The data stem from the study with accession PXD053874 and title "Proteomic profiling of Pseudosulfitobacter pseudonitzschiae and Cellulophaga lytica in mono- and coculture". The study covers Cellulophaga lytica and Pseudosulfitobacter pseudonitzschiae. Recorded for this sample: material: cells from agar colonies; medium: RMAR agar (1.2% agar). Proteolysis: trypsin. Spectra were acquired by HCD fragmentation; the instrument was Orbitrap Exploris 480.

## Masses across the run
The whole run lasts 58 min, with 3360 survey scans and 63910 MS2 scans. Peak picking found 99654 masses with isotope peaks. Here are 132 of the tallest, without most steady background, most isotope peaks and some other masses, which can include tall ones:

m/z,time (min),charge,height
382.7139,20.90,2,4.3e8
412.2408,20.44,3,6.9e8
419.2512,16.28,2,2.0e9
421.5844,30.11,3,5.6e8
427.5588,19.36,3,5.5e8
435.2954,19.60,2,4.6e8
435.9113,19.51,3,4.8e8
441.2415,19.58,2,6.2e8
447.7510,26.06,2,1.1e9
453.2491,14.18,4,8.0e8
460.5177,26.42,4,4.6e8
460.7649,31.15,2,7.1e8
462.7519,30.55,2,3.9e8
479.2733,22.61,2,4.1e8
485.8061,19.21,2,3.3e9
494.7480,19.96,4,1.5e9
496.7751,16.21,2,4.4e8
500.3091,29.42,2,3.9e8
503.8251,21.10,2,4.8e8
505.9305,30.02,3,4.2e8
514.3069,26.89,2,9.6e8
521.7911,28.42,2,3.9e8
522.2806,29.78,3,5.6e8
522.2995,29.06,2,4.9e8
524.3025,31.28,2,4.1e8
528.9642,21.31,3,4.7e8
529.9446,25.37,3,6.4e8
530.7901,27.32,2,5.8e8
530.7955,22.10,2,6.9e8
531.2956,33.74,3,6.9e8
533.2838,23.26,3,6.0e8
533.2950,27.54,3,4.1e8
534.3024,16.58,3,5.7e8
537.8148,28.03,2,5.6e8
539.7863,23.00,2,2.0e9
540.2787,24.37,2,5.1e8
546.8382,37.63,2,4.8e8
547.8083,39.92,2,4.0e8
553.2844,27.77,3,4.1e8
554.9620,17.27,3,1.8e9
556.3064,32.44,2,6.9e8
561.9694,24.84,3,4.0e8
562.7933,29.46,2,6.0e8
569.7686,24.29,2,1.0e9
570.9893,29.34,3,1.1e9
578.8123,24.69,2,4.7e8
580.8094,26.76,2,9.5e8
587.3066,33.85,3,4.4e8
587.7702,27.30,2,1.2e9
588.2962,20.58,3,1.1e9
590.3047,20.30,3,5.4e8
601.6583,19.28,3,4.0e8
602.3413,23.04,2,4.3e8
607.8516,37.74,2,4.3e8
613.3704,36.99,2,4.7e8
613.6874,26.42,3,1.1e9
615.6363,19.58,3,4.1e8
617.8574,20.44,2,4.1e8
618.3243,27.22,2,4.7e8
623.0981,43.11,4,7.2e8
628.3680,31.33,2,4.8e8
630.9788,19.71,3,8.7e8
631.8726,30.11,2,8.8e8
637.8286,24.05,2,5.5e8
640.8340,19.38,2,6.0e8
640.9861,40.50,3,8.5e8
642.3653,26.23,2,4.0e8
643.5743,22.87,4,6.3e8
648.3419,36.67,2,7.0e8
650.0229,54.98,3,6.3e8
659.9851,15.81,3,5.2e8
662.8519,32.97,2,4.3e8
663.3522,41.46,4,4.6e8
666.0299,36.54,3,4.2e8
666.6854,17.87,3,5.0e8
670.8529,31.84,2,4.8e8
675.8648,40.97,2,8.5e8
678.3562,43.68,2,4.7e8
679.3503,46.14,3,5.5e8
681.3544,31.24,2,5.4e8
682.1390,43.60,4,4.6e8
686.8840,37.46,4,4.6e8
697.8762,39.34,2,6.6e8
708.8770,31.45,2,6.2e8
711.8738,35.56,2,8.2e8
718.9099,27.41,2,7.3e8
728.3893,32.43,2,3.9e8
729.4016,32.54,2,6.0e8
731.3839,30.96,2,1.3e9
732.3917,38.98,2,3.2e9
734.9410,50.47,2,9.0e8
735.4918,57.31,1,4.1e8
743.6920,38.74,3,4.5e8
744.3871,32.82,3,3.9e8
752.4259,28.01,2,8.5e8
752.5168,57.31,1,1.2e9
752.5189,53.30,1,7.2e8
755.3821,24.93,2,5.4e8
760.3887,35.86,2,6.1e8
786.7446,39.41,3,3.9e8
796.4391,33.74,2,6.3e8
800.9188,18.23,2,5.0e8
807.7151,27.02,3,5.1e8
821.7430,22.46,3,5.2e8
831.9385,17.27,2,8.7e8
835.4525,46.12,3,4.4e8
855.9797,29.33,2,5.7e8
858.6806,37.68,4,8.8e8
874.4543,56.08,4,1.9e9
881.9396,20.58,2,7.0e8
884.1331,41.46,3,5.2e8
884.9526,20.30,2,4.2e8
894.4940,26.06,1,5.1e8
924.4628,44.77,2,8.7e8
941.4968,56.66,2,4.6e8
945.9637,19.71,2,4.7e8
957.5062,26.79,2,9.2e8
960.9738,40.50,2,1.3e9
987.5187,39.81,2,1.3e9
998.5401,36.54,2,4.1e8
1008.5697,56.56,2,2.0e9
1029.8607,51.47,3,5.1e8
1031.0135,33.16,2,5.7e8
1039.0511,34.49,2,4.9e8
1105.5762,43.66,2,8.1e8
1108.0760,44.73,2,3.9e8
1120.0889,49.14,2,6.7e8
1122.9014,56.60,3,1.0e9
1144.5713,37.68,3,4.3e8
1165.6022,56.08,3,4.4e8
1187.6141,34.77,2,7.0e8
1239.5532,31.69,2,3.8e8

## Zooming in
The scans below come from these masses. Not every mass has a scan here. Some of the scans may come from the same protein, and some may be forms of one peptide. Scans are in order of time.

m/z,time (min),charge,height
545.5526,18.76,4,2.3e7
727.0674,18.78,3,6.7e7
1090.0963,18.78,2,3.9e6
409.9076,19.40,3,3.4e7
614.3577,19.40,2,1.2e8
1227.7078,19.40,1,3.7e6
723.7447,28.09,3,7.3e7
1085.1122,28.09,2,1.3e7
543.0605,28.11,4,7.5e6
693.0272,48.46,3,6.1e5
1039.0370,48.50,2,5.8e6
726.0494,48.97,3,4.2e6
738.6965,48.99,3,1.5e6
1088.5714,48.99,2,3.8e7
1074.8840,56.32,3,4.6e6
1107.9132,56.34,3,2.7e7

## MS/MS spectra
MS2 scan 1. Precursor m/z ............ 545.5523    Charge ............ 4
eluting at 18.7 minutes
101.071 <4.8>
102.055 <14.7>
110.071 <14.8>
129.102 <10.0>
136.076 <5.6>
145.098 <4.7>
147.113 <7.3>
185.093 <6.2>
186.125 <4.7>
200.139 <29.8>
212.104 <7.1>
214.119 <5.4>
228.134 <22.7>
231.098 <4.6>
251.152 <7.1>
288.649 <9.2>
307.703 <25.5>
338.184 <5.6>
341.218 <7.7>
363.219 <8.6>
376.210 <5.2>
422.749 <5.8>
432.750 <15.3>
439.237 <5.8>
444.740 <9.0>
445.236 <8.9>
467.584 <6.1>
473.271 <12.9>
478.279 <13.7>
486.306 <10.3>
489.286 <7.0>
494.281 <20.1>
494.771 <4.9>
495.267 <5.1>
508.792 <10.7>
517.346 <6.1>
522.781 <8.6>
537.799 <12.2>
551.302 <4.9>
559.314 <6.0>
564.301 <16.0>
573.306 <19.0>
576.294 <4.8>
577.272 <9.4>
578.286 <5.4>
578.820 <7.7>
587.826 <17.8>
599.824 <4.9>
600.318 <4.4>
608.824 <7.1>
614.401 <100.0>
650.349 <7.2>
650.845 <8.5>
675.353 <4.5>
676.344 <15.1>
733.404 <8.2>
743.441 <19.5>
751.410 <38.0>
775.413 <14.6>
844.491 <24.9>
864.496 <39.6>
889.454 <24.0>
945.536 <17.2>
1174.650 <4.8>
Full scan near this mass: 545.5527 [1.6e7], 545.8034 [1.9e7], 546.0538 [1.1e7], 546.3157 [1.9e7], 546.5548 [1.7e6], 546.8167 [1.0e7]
Peak annotations:
614.401 y5
200.139 y3-NH3++
307.703 y5++
844.491 y7
889.454 b9-NH3
743.441 y6
573.306 b12-H2O++
587.826 y11++
945.536 y8
676.344 b7-NH3
110.071 imm. H
102.055 imm. E
775.413 b8-NH3
473.271 y8++
508.792 y9++
129.102 y1-H2O
577.272 b6-NH3
288.649 b6-H2O++
444.740 b9-H2O++
445.236 b9-NH3++
363.219 y6-H2O++
522.781 b11-H2O++
578.820 y11-H2O++
147.113 y1
608.824 b13-H2O++
517.346 y4
559.314 y10++
422.749 y7++
338.184 b7-H2O++
214.119 int(VN)
494.771 b10-NH3++
576.294 b6-H2O
101.071 a1
1174.650 y11
186.125 int(VN-CO)
231.098 int(TE)
675.353 b7-H2O
Peptide call: QGATVHVVNVGTATTEPTIRK
Reliability: 0.90
Other contenders: none close
Probable co-eluting peptide: NILHPLQEK (2+), giving b2 228.134, b3 341.218, b4 478.279, y6 751.410, y7 864.496

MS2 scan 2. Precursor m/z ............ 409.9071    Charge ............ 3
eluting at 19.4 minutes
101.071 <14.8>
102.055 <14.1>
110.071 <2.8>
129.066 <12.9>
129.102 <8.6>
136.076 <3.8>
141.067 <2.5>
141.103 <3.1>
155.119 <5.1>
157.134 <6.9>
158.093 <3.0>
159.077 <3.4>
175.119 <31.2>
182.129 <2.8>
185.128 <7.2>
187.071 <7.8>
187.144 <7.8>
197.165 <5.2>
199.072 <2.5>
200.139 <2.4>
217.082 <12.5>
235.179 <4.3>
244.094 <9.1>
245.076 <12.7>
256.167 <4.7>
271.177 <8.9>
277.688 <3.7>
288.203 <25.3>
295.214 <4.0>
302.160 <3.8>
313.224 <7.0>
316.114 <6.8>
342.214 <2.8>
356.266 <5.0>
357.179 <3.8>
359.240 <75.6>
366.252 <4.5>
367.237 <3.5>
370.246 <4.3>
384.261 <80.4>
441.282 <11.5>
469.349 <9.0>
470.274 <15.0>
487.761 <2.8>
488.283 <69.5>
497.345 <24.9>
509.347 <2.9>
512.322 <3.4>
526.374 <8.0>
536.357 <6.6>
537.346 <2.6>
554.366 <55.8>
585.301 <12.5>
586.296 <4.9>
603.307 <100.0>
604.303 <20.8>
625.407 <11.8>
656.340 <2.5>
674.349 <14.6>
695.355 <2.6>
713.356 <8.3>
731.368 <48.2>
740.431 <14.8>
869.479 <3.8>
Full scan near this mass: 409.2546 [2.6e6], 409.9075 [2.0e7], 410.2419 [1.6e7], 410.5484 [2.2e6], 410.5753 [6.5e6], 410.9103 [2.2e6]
Peak annotations:
603.307 y5
384.261 b4
359.240 y3
488.283 y4
554.366 b6
731.368 y7
175.119 y1
288.203 y2
497.345 b5
470.274 y4-H2O
740.431 b8
101.071 int(GA-CO)
674.349 y6
102.055 imm. E
129.066 int(GA)
245.076 int(DE)
217.082 int(DE-CO)
585.301 y5-H2O
625.407 b7
244.094 int(GAD)
469.349 a5
271.177 y2-NH3
713.356 y7-H2O
526.374 a6
187.071 int(AD)
185.128 int(AL)
313.224 b3
157.134 int(AL-CO)
316.114 int(ADE)
536.357 b6-H2O
356.266 a4
256.167 int(ALA)
366.252 b4-H2O
295.214 b3-H2O
869.479 b9
302.160 y5++
357.179 y7-H2O++
277.688 b6++
367.237 b4-NH3
159.077 int(AD-CO)
158.093 y1-NH3
342.214 y3-NH3
182.129 b2-H2O
656.340 y6-H2O
200.139 b2
Peptide call: KALAIGADEAIR
Reliability: 0.99
Other contenders: none close

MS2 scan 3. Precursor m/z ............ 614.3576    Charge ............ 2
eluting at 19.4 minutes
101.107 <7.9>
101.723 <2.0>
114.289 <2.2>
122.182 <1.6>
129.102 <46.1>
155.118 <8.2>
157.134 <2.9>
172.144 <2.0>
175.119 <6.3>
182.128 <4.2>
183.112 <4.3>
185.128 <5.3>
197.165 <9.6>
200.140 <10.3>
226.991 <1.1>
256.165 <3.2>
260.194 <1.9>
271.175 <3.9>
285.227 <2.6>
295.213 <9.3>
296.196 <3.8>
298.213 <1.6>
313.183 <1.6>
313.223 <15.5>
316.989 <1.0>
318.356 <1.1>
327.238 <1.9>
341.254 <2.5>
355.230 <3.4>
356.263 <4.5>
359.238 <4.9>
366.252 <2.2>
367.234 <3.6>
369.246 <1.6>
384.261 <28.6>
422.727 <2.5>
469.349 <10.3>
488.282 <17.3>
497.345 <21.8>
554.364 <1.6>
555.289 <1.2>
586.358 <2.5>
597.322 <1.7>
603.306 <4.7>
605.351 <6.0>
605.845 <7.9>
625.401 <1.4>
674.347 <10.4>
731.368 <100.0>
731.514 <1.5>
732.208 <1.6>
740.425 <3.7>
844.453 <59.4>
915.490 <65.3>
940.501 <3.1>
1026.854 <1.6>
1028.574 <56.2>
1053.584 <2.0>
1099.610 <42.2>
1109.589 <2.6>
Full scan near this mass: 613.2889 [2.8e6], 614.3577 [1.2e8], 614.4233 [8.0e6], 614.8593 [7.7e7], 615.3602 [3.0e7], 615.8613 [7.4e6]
The same neutral mass as scan 2, at another charge and at about the same time. Shared peaks include scan 2's b7, b8, y1, y3, y4, y5, y6 and y7.
Peak annotations:
731.368 y7
915.490 y9
844.453 y8
1028.574 y10
1099.610 y11
384.261 b4
497.345 b5
488.282 y4
313.223 b3
674.347 y6
469.349 a5
200.140 b2
295.213 b3-H2O
101.107 a1
605.845 precursor-NH3++
175.119 y1
605.351 precursor-H2O++
185.128 int(AL)
359.238 y3
603.306 y5
356.263 a4
183.112 b2-NH3
182.128 b2-H2O
271.175 y2-NH3
296.196 b3-NH3
740.425 b8
367.234 b4-NH3
256.165 int(ALA)
940.501 b10
157.134 int(AL-CO)
285.227 a3
422.727 y8++
366.252 b4-H2O
1053.584 b11
172.144 a2
554.364 b6
298.213 int(LAI)
625.401 b7
Peptide call: KALAIGADEAIR
Reliability: 0.99
Other contenders: none close

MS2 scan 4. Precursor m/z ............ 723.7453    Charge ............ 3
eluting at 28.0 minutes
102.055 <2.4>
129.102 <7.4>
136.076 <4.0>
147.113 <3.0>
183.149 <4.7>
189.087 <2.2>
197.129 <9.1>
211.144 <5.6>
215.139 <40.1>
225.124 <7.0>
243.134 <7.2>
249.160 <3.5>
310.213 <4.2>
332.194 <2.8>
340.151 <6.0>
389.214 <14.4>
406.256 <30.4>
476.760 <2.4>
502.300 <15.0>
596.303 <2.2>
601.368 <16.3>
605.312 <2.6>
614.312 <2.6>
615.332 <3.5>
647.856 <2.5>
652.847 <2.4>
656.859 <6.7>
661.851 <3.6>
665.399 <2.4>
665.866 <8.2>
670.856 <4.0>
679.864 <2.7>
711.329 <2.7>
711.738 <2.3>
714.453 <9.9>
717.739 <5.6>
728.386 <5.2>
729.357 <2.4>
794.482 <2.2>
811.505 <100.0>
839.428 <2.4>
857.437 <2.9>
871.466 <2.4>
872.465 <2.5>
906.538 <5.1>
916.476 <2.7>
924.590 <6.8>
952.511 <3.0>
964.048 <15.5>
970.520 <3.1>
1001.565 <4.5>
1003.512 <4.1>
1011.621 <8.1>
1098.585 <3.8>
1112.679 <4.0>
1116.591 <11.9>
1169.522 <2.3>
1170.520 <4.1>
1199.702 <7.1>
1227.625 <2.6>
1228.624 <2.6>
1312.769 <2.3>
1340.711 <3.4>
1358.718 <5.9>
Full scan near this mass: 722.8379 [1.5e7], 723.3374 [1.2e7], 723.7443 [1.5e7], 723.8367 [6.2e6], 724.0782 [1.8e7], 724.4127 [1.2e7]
Peak annotations:
811.505 y8
215.139 a2
406.256 y8++
601.368 y6
964.048 y19++
502.300 y5
389.214 y4
714.453 y7
1011.621 y10
129.102 y1-H2O
243.134 b2
1199.702 y12
225.124 b2-H2O
924.590 y9
340.151 b3-H2O
1358.718 b13
211.144 int(LP)
717.739 precursor-H2O+++
728.386 b14++
906.538 y18++
183.149 int(LP-CO)
310.213 int(PLV)
670.856 b13-H2O++
1112.679 y11
1340.711 b13-H2O
970.520 b9
147.113 y1
952.511 b9-H2O
857.437 b8
332.194 y3
711.329 b7-H2O
679.864 b13++
1228.624 b12-H2O M+1
1227.625 b12-H2O
614.312 b12-H2O++
476.760 b9-H2O++
102.055 a1
839.428 b8-H2O
794.482 y8-NH3
189.087 int(ST)
Peptide call: EIDGGKEKISTSLPLVIGGQK
Reliability: 0.99
Other contenders: none close

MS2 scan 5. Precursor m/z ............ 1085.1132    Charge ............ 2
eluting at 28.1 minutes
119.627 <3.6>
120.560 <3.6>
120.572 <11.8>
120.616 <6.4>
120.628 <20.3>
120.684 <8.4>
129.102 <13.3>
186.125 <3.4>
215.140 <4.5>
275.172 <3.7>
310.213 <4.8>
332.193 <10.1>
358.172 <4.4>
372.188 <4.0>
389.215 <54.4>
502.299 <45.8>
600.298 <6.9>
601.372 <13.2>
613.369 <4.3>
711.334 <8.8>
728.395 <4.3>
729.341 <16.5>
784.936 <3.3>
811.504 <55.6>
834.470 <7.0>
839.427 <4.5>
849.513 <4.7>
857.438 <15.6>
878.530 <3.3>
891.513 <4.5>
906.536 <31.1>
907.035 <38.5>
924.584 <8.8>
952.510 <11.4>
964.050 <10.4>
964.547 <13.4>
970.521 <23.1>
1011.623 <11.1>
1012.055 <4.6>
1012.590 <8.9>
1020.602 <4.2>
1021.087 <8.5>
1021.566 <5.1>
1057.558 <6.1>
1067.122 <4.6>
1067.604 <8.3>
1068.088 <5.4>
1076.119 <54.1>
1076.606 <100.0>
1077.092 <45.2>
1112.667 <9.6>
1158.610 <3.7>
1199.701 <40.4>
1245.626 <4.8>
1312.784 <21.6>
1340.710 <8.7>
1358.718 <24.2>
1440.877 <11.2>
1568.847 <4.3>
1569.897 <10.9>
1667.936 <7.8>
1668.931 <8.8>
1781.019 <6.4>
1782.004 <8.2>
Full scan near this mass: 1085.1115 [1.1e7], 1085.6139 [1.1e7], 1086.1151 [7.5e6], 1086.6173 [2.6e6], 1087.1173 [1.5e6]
Same neutral mass as scan 4, in a different charge state and at about the same time. Recurring here: scan 4's y6, y8, y9, y10, y11, y12, y18++ and y19++.
Peak annotations:
1076.606 precursor-NH3++
811.504 y8
389.215 y4
1076.119 precursor-H2O++
502.299 y5
1199.701 y12
907.035 y18++ M+1
906.536 y18++
1358.718 b13
970.521 b9
1312.784 y13
729.341 b7
857.438 b8
964.547 y19++ M+1
129.102 y1-H2O
601.372 y6
952.510 b9-H2O
1440.877 y14
1011.623 y10
964.050 y19++
332.193 y3
1112.667 y11
1668.931 b16 M+1
711.334 b7-H2O
924.584 y9
1340.710 b13-H2O
1667.936 b16
834.470 b16++
600.298 b6
1781.019 b17
1057.558 b10
1245.626 b12
310.213 int(PLV)
849.513 y16++
1012.055 b20++
839.427 b8-H2O
215.140 a2
358.172 int(DGGK)
728.395 b14++
1568.847 b15
1020.602 y20++
372.188 y4-NH3
275.172 y2
1158.610 b11
186.125 int(GK)
784.936 b15++
Peptide call: EIDGGKEKISTSLPLVIGGQK
Reliability: 0.99
Other contenders: none close

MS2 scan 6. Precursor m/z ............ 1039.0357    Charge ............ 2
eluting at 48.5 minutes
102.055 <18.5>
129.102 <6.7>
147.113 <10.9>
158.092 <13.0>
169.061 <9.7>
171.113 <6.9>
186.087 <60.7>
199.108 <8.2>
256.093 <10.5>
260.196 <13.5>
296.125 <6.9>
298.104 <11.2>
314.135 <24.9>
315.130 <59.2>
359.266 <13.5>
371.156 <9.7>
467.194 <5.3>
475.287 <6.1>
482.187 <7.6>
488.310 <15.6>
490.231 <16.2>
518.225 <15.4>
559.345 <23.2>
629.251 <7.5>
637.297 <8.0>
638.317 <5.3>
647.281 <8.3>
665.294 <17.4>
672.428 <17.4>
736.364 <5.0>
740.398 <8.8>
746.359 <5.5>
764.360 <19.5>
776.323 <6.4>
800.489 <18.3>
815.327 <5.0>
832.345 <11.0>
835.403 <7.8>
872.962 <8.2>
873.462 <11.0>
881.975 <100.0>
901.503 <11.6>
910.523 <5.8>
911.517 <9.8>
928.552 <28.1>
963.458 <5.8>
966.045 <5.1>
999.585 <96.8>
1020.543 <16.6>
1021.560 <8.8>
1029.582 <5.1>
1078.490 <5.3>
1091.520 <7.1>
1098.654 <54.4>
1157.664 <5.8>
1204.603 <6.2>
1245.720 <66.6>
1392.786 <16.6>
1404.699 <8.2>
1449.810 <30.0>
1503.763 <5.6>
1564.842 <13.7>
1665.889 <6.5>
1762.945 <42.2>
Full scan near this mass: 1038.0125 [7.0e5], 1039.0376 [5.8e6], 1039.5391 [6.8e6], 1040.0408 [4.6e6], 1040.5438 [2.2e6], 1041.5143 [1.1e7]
Peak annotations:
881.975 y16++
999.585 y9
1245.720 y11
186.087 b2
315.130 b3
1098.654 y10
1762.945 y16
1449.810 y13
928.552 y8
314.135 int(PTD)
559.345 y5
102.055 imm. E
800.489 y7
672.428 y6
665.294 int(PTDGFF)
1392.786 y12
488.310 y4
518.225 int(PTDGF)
1564.842 y14
359.266 y3
260.196 y2
158.092 a2
298.104 b3-NH3
873.462 y16-NH3++
832.345 b8
147.113 y1
911.517 y8-NH3
371.156 int(PTDG)
169.061 b2-NH3
199.108 int(PT)
872.962 y16-H2O++
296.125 int(PTD-H2O)
171.113 int(VA)
129.102 y1-H2O
1665.889 y15
1078.490 b10
467.194 int(DGFF)
815.327 b8-NH3
Peptide call: NAEPTDGFFVAQQLAEVIK
Reliability: 0.99
Other contenders: none close

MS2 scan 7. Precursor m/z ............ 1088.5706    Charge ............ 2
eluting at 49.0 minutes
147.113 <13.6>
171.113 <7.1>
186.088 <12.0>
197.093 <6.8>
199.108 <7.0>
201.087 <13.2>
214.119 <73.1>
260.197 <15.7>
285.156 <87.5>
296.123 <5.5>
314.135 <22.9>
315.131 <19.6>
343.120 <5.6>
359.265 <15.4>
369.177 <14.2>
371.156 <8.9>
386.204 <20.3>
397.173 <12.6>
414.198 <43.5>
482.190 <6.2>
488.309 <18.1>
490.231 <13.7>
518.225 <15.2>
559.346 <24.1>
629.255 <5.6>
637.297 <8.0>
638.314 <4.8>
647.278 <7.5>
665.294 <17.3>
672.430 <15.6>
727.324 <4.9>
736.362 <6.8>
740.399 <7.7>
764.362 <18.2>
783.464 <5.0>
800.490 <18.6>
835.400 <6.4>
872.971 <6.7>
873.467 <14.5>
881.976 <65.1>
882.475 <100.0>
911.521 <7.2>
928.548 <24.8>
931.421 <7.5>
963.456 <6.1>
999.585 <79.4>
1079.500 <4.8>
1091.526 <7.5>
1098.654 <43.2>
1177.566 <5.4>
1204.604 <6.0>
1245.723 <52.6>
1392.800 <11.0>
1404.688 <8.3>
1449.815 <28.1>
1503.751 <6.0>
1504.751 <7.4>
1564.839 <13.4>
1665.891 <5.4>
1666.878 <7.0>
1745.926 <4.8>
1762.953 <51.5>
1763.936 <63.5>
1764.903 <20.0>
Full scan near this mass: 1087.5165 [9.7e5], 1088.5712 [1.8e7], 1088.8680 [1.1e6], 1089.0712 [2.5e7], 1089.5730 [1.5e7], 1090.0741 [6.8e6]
Against scan 6, this peptide measures about 99.07 Da heavier. The peaks in common include scan 6's y10, y11, y12, y13, y14, y15, y16 and y16++. Shifted by that mass: that scan's b2 to 285.156 (b3 here), b3 to 414.198 (b4 here), b8 to 931.421 (b9 here).
Peak annotations:
882.475 y16++ M+1
285.156 b3
999.585 y9
214.119 b2
881.976 y16++
1245.723 y11
1762.953 y16
414.198 b4
1098.654 y10
1449.815 y13
928.548 y8
559.346 y5
314.135 int(PTD)
386.204 a4
315.131 int(NAE)
800.490 y7
488.309 y4
665.294 int(PTDGFF)
260.197 y2
672.430 y6
359.265 y3
518.225 int(PTDGF)
873.467 y16-NH3++
147.113 y1
1564.839 y14
201.087 int(AE)
397.173 b4-NH3
186.088 int(NA)
1392.800 y12
371.156 int(PTDG)
931.421 b9
911.521 y8-NH3
171.113 int(VA)
199.108 int(PT)
197.093 b2-NH3
872.971 y16-H2O++
296.123 int(PTD-H2O)
1665.891 y15
783.464 y7-NH3
727.324 b7
1745.926 y16-NH3
Peptide call: VNAEPTDGFFVAQQLAEVIK
Reliability: 0.99
Other contenders: none close

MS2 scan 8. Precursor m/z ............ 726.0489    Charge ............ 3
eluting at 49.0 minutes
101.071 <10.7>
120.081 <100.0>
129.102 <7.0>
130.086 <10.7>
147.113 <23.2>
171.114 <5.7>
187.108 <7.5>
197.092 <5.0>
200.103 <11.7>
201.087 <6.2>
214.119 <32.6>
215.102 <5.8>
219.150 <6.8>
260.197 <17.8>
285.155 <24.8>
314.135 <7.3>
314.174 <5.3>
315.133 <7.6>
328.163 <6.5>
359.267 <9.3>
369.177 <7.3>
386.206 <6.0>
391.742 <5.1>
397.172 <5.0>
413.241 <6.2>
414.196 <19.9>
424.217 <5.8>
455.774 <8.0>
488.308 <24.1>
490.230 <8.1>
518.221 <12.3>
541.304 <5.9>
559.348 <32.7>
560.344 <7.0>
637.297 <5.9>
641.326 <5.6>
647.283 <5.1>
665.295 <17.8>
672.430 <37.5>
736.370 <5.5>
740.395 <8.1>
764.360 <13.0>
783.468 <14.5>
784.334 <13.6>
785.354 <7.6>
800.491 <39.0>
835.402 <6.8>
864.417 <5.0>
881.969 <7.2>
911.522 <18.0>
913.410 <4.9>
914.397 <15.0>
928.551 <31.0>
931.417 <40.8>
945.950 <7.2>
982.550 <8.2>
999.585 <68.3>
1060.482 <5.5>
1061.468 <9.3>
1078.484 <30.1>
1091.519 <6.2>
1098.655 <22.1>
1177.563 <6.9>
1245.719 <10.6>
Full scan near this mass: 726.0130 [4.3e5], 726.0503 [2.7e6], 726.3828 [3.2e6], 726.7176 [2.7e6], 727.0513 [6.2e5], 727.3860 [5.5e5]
Same neutral mass as scan 7, at another charge and at about the same time. Shared peaks include scan 7's y5, y6, y7, y8, y9, y10, y11 and y16++.
Peak annotations:
120.081 imm. F
999.585 y9
931.417 b9
800.491 y7
672.430 y6
559.348 y5
214.119 b2
928.551 y8
1078.484 b10
285.155 b3
488.308 y4
147.113 y1
1098.655 y10
414.196 b4
911.522 y8-NH3
260.197 y2
665.295 int(PTDGFF)
914.397 b9-NH3
783.468 y7-NH3
784.334 b8
518.221 int(PTDGF)
200.103 int(AQ)
101.071 imm. Q
130.086 y1-NH3
1245.719 y11
359.267 y3
1061.468 b10-NH3
982.550 y9-NH3
455.774 y8-H2O++
315.133 int(NAE)
314.135 int(PTD)
881.969 y16++
129.102 y1-H2O
1177.563 b11
328.163 int(AQQ)
201.087 int(AE)
413.241 int(LAEV)
386.206 a4
171.114 int(VA)
1060.482 b10-H2O
314.174 int(LAE)
391.742 y7-H2O++
197.092 b2-NH3
397.172 b4-NH3
913.410 b9-H2O
Peptide call: VNAEPTDGFFVAQQLAEVIK
Reliability: 0.99
Other contenders: none close

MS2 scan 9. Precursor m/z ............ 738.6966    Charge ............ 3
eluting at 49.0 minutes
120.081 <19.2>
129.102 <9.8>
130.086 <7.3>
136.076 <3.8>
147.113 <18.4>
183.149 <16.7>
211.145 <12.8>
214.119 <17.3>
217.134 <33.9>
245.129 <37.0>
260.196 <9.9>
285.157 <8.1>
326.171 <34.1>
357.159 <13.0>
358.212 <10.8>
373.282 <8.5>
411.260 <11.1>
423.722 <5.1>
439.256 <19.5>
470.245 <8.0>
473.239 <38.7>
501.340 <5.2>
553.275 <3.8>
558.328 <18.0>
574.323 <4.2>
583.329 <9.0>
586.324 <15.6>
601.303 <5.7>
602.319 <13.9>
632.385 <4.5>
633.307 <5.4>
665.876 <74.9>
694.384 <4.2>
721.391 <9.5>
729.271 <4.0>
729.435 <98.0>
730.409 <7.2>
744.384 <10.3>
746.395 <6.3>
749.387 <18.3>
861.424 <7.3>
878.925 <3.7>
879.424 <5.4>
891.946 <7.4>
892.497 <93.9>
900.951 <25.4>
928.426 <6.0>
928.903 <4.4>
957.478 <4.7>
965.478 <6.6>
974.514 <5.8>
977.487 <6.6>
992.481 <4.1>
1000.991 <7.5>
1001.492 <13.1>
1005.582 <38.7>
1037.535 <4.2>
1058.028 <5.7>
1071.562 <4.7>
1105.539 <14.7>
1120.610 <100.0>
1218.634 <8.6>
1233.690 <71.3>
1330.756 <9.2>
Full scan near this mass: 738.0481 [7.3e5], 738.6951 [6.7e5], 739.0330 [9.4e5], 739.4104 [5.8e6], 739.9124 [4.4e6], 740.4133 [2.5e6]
Peak annotations:
900.951 y16++
120.081 imm. F
147.113 y1
214.119 b2
1001.492 y18++ M+1
744.384 y13++
260.196 y2
129.102 y1-H2O
285.157 b3
1000.991 y18++
891.946 y16-H2O++
130.086 y1-NH3
965.478 y17++
1037.535 y9
992.481 y18-NH3++
Peptide call: VNAEPTDGFFVAQQLAEVIK with a calcium ion in place of two protons (+37.947 Da); the site is not settled
Reliability: 0.40
Other contenders: none close

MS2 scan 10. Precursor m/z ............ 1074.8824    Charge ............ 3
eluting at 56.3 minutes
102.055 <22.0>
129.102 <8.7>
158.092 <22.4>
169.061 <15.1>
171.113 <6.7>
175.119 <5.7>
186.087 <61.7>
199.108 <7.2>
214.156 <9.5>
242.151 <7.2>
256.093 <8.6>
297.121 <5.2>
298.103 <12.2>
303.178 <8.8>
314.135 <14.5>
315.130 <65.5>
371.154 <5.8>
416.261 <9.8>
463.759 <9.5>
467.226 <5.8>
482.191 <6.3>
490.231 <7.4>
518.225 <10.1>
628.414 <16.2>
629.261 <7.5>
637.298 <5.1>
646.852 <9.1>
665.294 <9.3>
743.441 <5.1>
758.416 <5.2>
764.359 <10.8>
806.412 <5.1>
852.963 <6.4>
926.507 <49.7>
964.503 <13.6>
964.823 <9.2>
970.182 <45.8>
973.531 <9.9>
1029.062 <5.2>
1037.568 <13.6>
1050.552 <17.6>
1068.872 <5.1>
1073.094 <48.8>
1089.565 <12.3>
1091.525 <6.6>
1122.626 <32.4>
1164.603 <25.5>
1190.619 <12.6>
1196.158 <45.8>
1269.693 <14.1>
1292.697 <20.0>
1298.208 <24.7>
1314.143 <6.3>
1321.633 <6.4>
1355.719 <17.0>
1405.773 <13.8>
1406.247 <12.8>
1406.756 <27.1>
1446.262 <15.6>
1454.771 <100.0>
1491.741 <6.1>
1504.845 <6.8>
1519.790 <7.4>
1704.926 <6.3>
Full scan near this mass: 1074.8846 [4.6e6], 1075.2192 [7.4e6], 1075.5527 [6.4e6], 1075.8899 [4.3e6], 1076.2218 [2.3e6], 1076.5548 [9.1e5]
Compared with scan 6, this peptide measures about 1145.57 Da heavier. Recurring here: scan 6's b2 and b3. Moved by the same mass, divided by the ion's charge: that scan's y1 to 1292.697 (y12 here), y2 to 1405.773 (y13 here), y3 to 1504.845 (y14 here), y5 to 1704.926 (y16 here), y16++ to 1454.771 (y27++ here).
Peak annotations:
1454.771 y27++
315.130 b3
186.087 b2
1073.094 y20++
970.182 y27+++
1196.158 y22++
1122.626 y21++
1406.756 y26++ M+1
1164.603 y11
1298.208 y24++
158.092 a2
102.055 imm. E
1292.697 y12
1050.552 y10
1355.719 y25++
628.414 y6
1446.262 y27-NH3++
169.061 b2-NH3
314.135 int(PTD)
1269.693 y23++
1405.773 y13
1037.568 y19++
1406.247 y26++
298.103 b3-NH3
518.225 int(PTDGF)
973.531 y18++
416.261 y4
214.156 int(QL-CO)
665.294 int(PTDGFF)
646.852 y12++
303.178 y3
242.151 int(QL)
199.108 int(PT)
1504.845 y14
171.113 int(VA)
852.963 y16++
1704.926 y16
371.154 int(PTDG)
175.119 y1
1029.062 y19-NH3++
297.121 b3-H2O
743.441 y7
1068.872 precursor-H2O+++
Peptide call: NAEPTDGFFVAQQLAEVIKNGSYDLVIAGR
Reliability: 0.90
Other contenders: none close

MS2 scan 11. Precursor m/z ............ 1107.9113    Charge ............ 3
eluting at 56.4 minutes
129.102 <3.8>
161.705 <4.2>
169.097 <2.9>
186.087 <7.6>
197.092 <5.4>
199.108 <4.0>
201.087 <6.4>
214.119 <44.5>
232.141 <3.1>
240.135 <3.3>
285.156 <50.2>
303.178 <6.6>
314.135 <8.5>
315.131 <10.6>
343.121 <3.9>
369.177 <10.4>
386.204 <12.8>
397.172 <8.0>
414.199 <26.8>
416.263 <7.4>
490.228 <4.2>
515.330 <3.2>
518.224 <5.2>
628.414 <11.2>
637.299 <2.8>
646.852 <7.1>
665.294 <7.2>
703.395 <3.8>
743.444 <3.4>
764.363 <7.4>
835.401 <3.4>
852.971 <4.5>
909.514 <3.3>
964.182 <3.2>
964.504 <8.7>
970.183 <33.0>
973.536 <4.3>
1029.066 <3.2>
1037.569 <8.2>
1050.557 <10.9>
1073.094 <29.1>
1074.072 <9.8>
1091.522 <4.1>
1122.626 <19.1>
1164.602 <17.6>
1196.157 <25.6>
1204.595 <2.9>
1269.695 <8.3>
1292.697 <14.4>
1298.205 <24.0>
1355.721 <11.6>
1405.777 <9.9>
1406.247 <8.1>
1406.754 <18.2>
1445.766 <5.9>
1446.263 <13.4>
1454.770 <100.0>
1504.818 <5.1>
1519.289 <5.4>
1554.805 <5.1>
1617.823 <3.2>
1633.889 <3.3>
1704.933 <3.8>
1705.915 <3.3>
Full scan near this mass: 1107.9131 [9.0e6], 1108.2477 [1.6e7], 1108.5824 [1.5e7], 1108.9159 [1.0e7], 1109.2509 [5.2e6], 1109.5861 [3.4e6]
Against scan 10, the neutral mass is about 99.09 Da heavier. The two peak together, so the shorter may have broken off the longer in the ion source. Shared peaks include scan 10's y20++, y21++, y22++, y23++, y24++, y25++, y26++ and y27++.
Peak annotations:
1454.770 y27++
285.156 b3
214.119 b2
1073.094 y20++
414.199 b4
1196.157 y22++
1298.205 y24++
1122.626 y21++
1406.754 y26++ M+1
1164.602 y11
1292.697 y12
1446.263 y27-NH3++
386.204 a4
1355.721 y25++
628.414 y6
1050.557 y10
315.131 int(NAE)
1405.777 y13
314.135 int(PTD)
1269.695 y23++
1037.569 y19++
1406.247 y26++
397.172 b4-NH3
186.087 int(NA)
416.263 y4
665.294 int(PTDGFF)
646.852 y12++
303.178 y3
201.087 int(AE)
1445.766 y27-H2O++
197.092 b2-NH3
1519.289 y28++
518.224 int(PTDGF)
1554.805 y29++
852.971 y16++
973.536 y18++
199.108 int(PT)
703.395 y13++
1704.933 y16
743.444 y7
909.514 y17++
1633.889 y15
515.330 y5
1029.066 y19-NH3++
232.141 y2
Peptide call: VNAEPTDGFFVAQQLAEVIKNGSYDLVIAGR
Reliability: 0.99
Other contenders: none close

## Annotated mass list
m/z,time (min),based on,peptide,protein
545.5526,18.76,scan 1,QGATVHVVNVGTATTEPTIRK,Electron transfer flavoprotein subunit beta (F0RD76)
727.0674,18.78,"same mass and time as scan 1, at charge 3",QGATVHVVNVGTATTEPTIRK,Electron transfer flavoprotein subunit beta (F0RD76)
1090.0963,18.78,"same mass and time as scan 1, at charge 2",QGATVHVVNVGTATTEPTIRK,Electron transfer flavoprotein subunit beta (F0RD76)
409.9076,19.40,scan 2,KALAIGADEAIR,Electron transfer flavoprotein subunit beta (F0RD76)
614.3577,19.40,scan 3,KALAIGADEAIR,Electron transfer flavoprotein subunit beta (F0RD76)
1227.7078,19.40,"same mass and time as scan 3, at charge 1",KALAIGADEAIR,Electron transfer flavoprotein subunit beta (F0RD76)
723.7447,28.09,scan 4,EIDGGKEKISTSLPLVIGGQK,Electron transfer flavoprotein subunit beta (F0RD76)
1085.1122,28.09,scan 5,EIDGGKEKISTSLPLVIGGQK,Electron transfer flavoprotein subunit beta (F0RD76)
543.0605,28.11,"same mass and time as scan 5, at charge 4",EIDGGKEKISTSLPLVIGGQK,Electron transfer flavoprotein subunit beta (F0RD76)
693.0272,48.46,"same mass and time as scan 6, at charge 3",NAEPTDGFFVAQQLAEVIK,Electron transfer flavoprotein subunit beta (F0RD76)
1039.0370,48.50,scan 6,NAEPTDGFFVAQQLAEVIK,Electron transfer flavoprotein subunit beta (F0RD76)
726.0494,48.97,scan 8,VNAEPTDGFFVAQQLAEVIK,Electron transfer flavoprotein subunit beta (F0RD76)
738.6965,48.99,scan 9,"VNAEPTDGFFVAQQLAEVIK, carrying a calcium ion in place of two protons (+37.947 Da) at an undetermined site (only a guess)","Electron transfer flavoprotein subunit beta (F0RD76), if the peptide is right"
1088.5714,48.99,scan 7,VNAEPTDGFFVAQQLAEVIK,Electron transfer flavoprotein subunit beta (F0RD76)
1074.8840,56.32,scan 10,NAEPTDGFFVAQQLAEVIKNGSYDLVIAGR,Electron transfer flavoprotein subunit beta (F0RD76)
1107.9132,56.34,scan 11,VNAEPTDGFFVAQQLAEVIKNGSYDLVIAGR,Electron transfer flavoprotein subunit beta (F0RD76)

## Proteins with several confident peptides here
- Scans 1, 2, 3, 4, 5, 6, 7, 8, 10 and 11: 7 peptides of Electron transfer flavoprotein subunit beta (Celly_1955, F0RD76). These scans cover residues 53-115 and 156-176 of its 248 residues. Scan 9 may belong here too.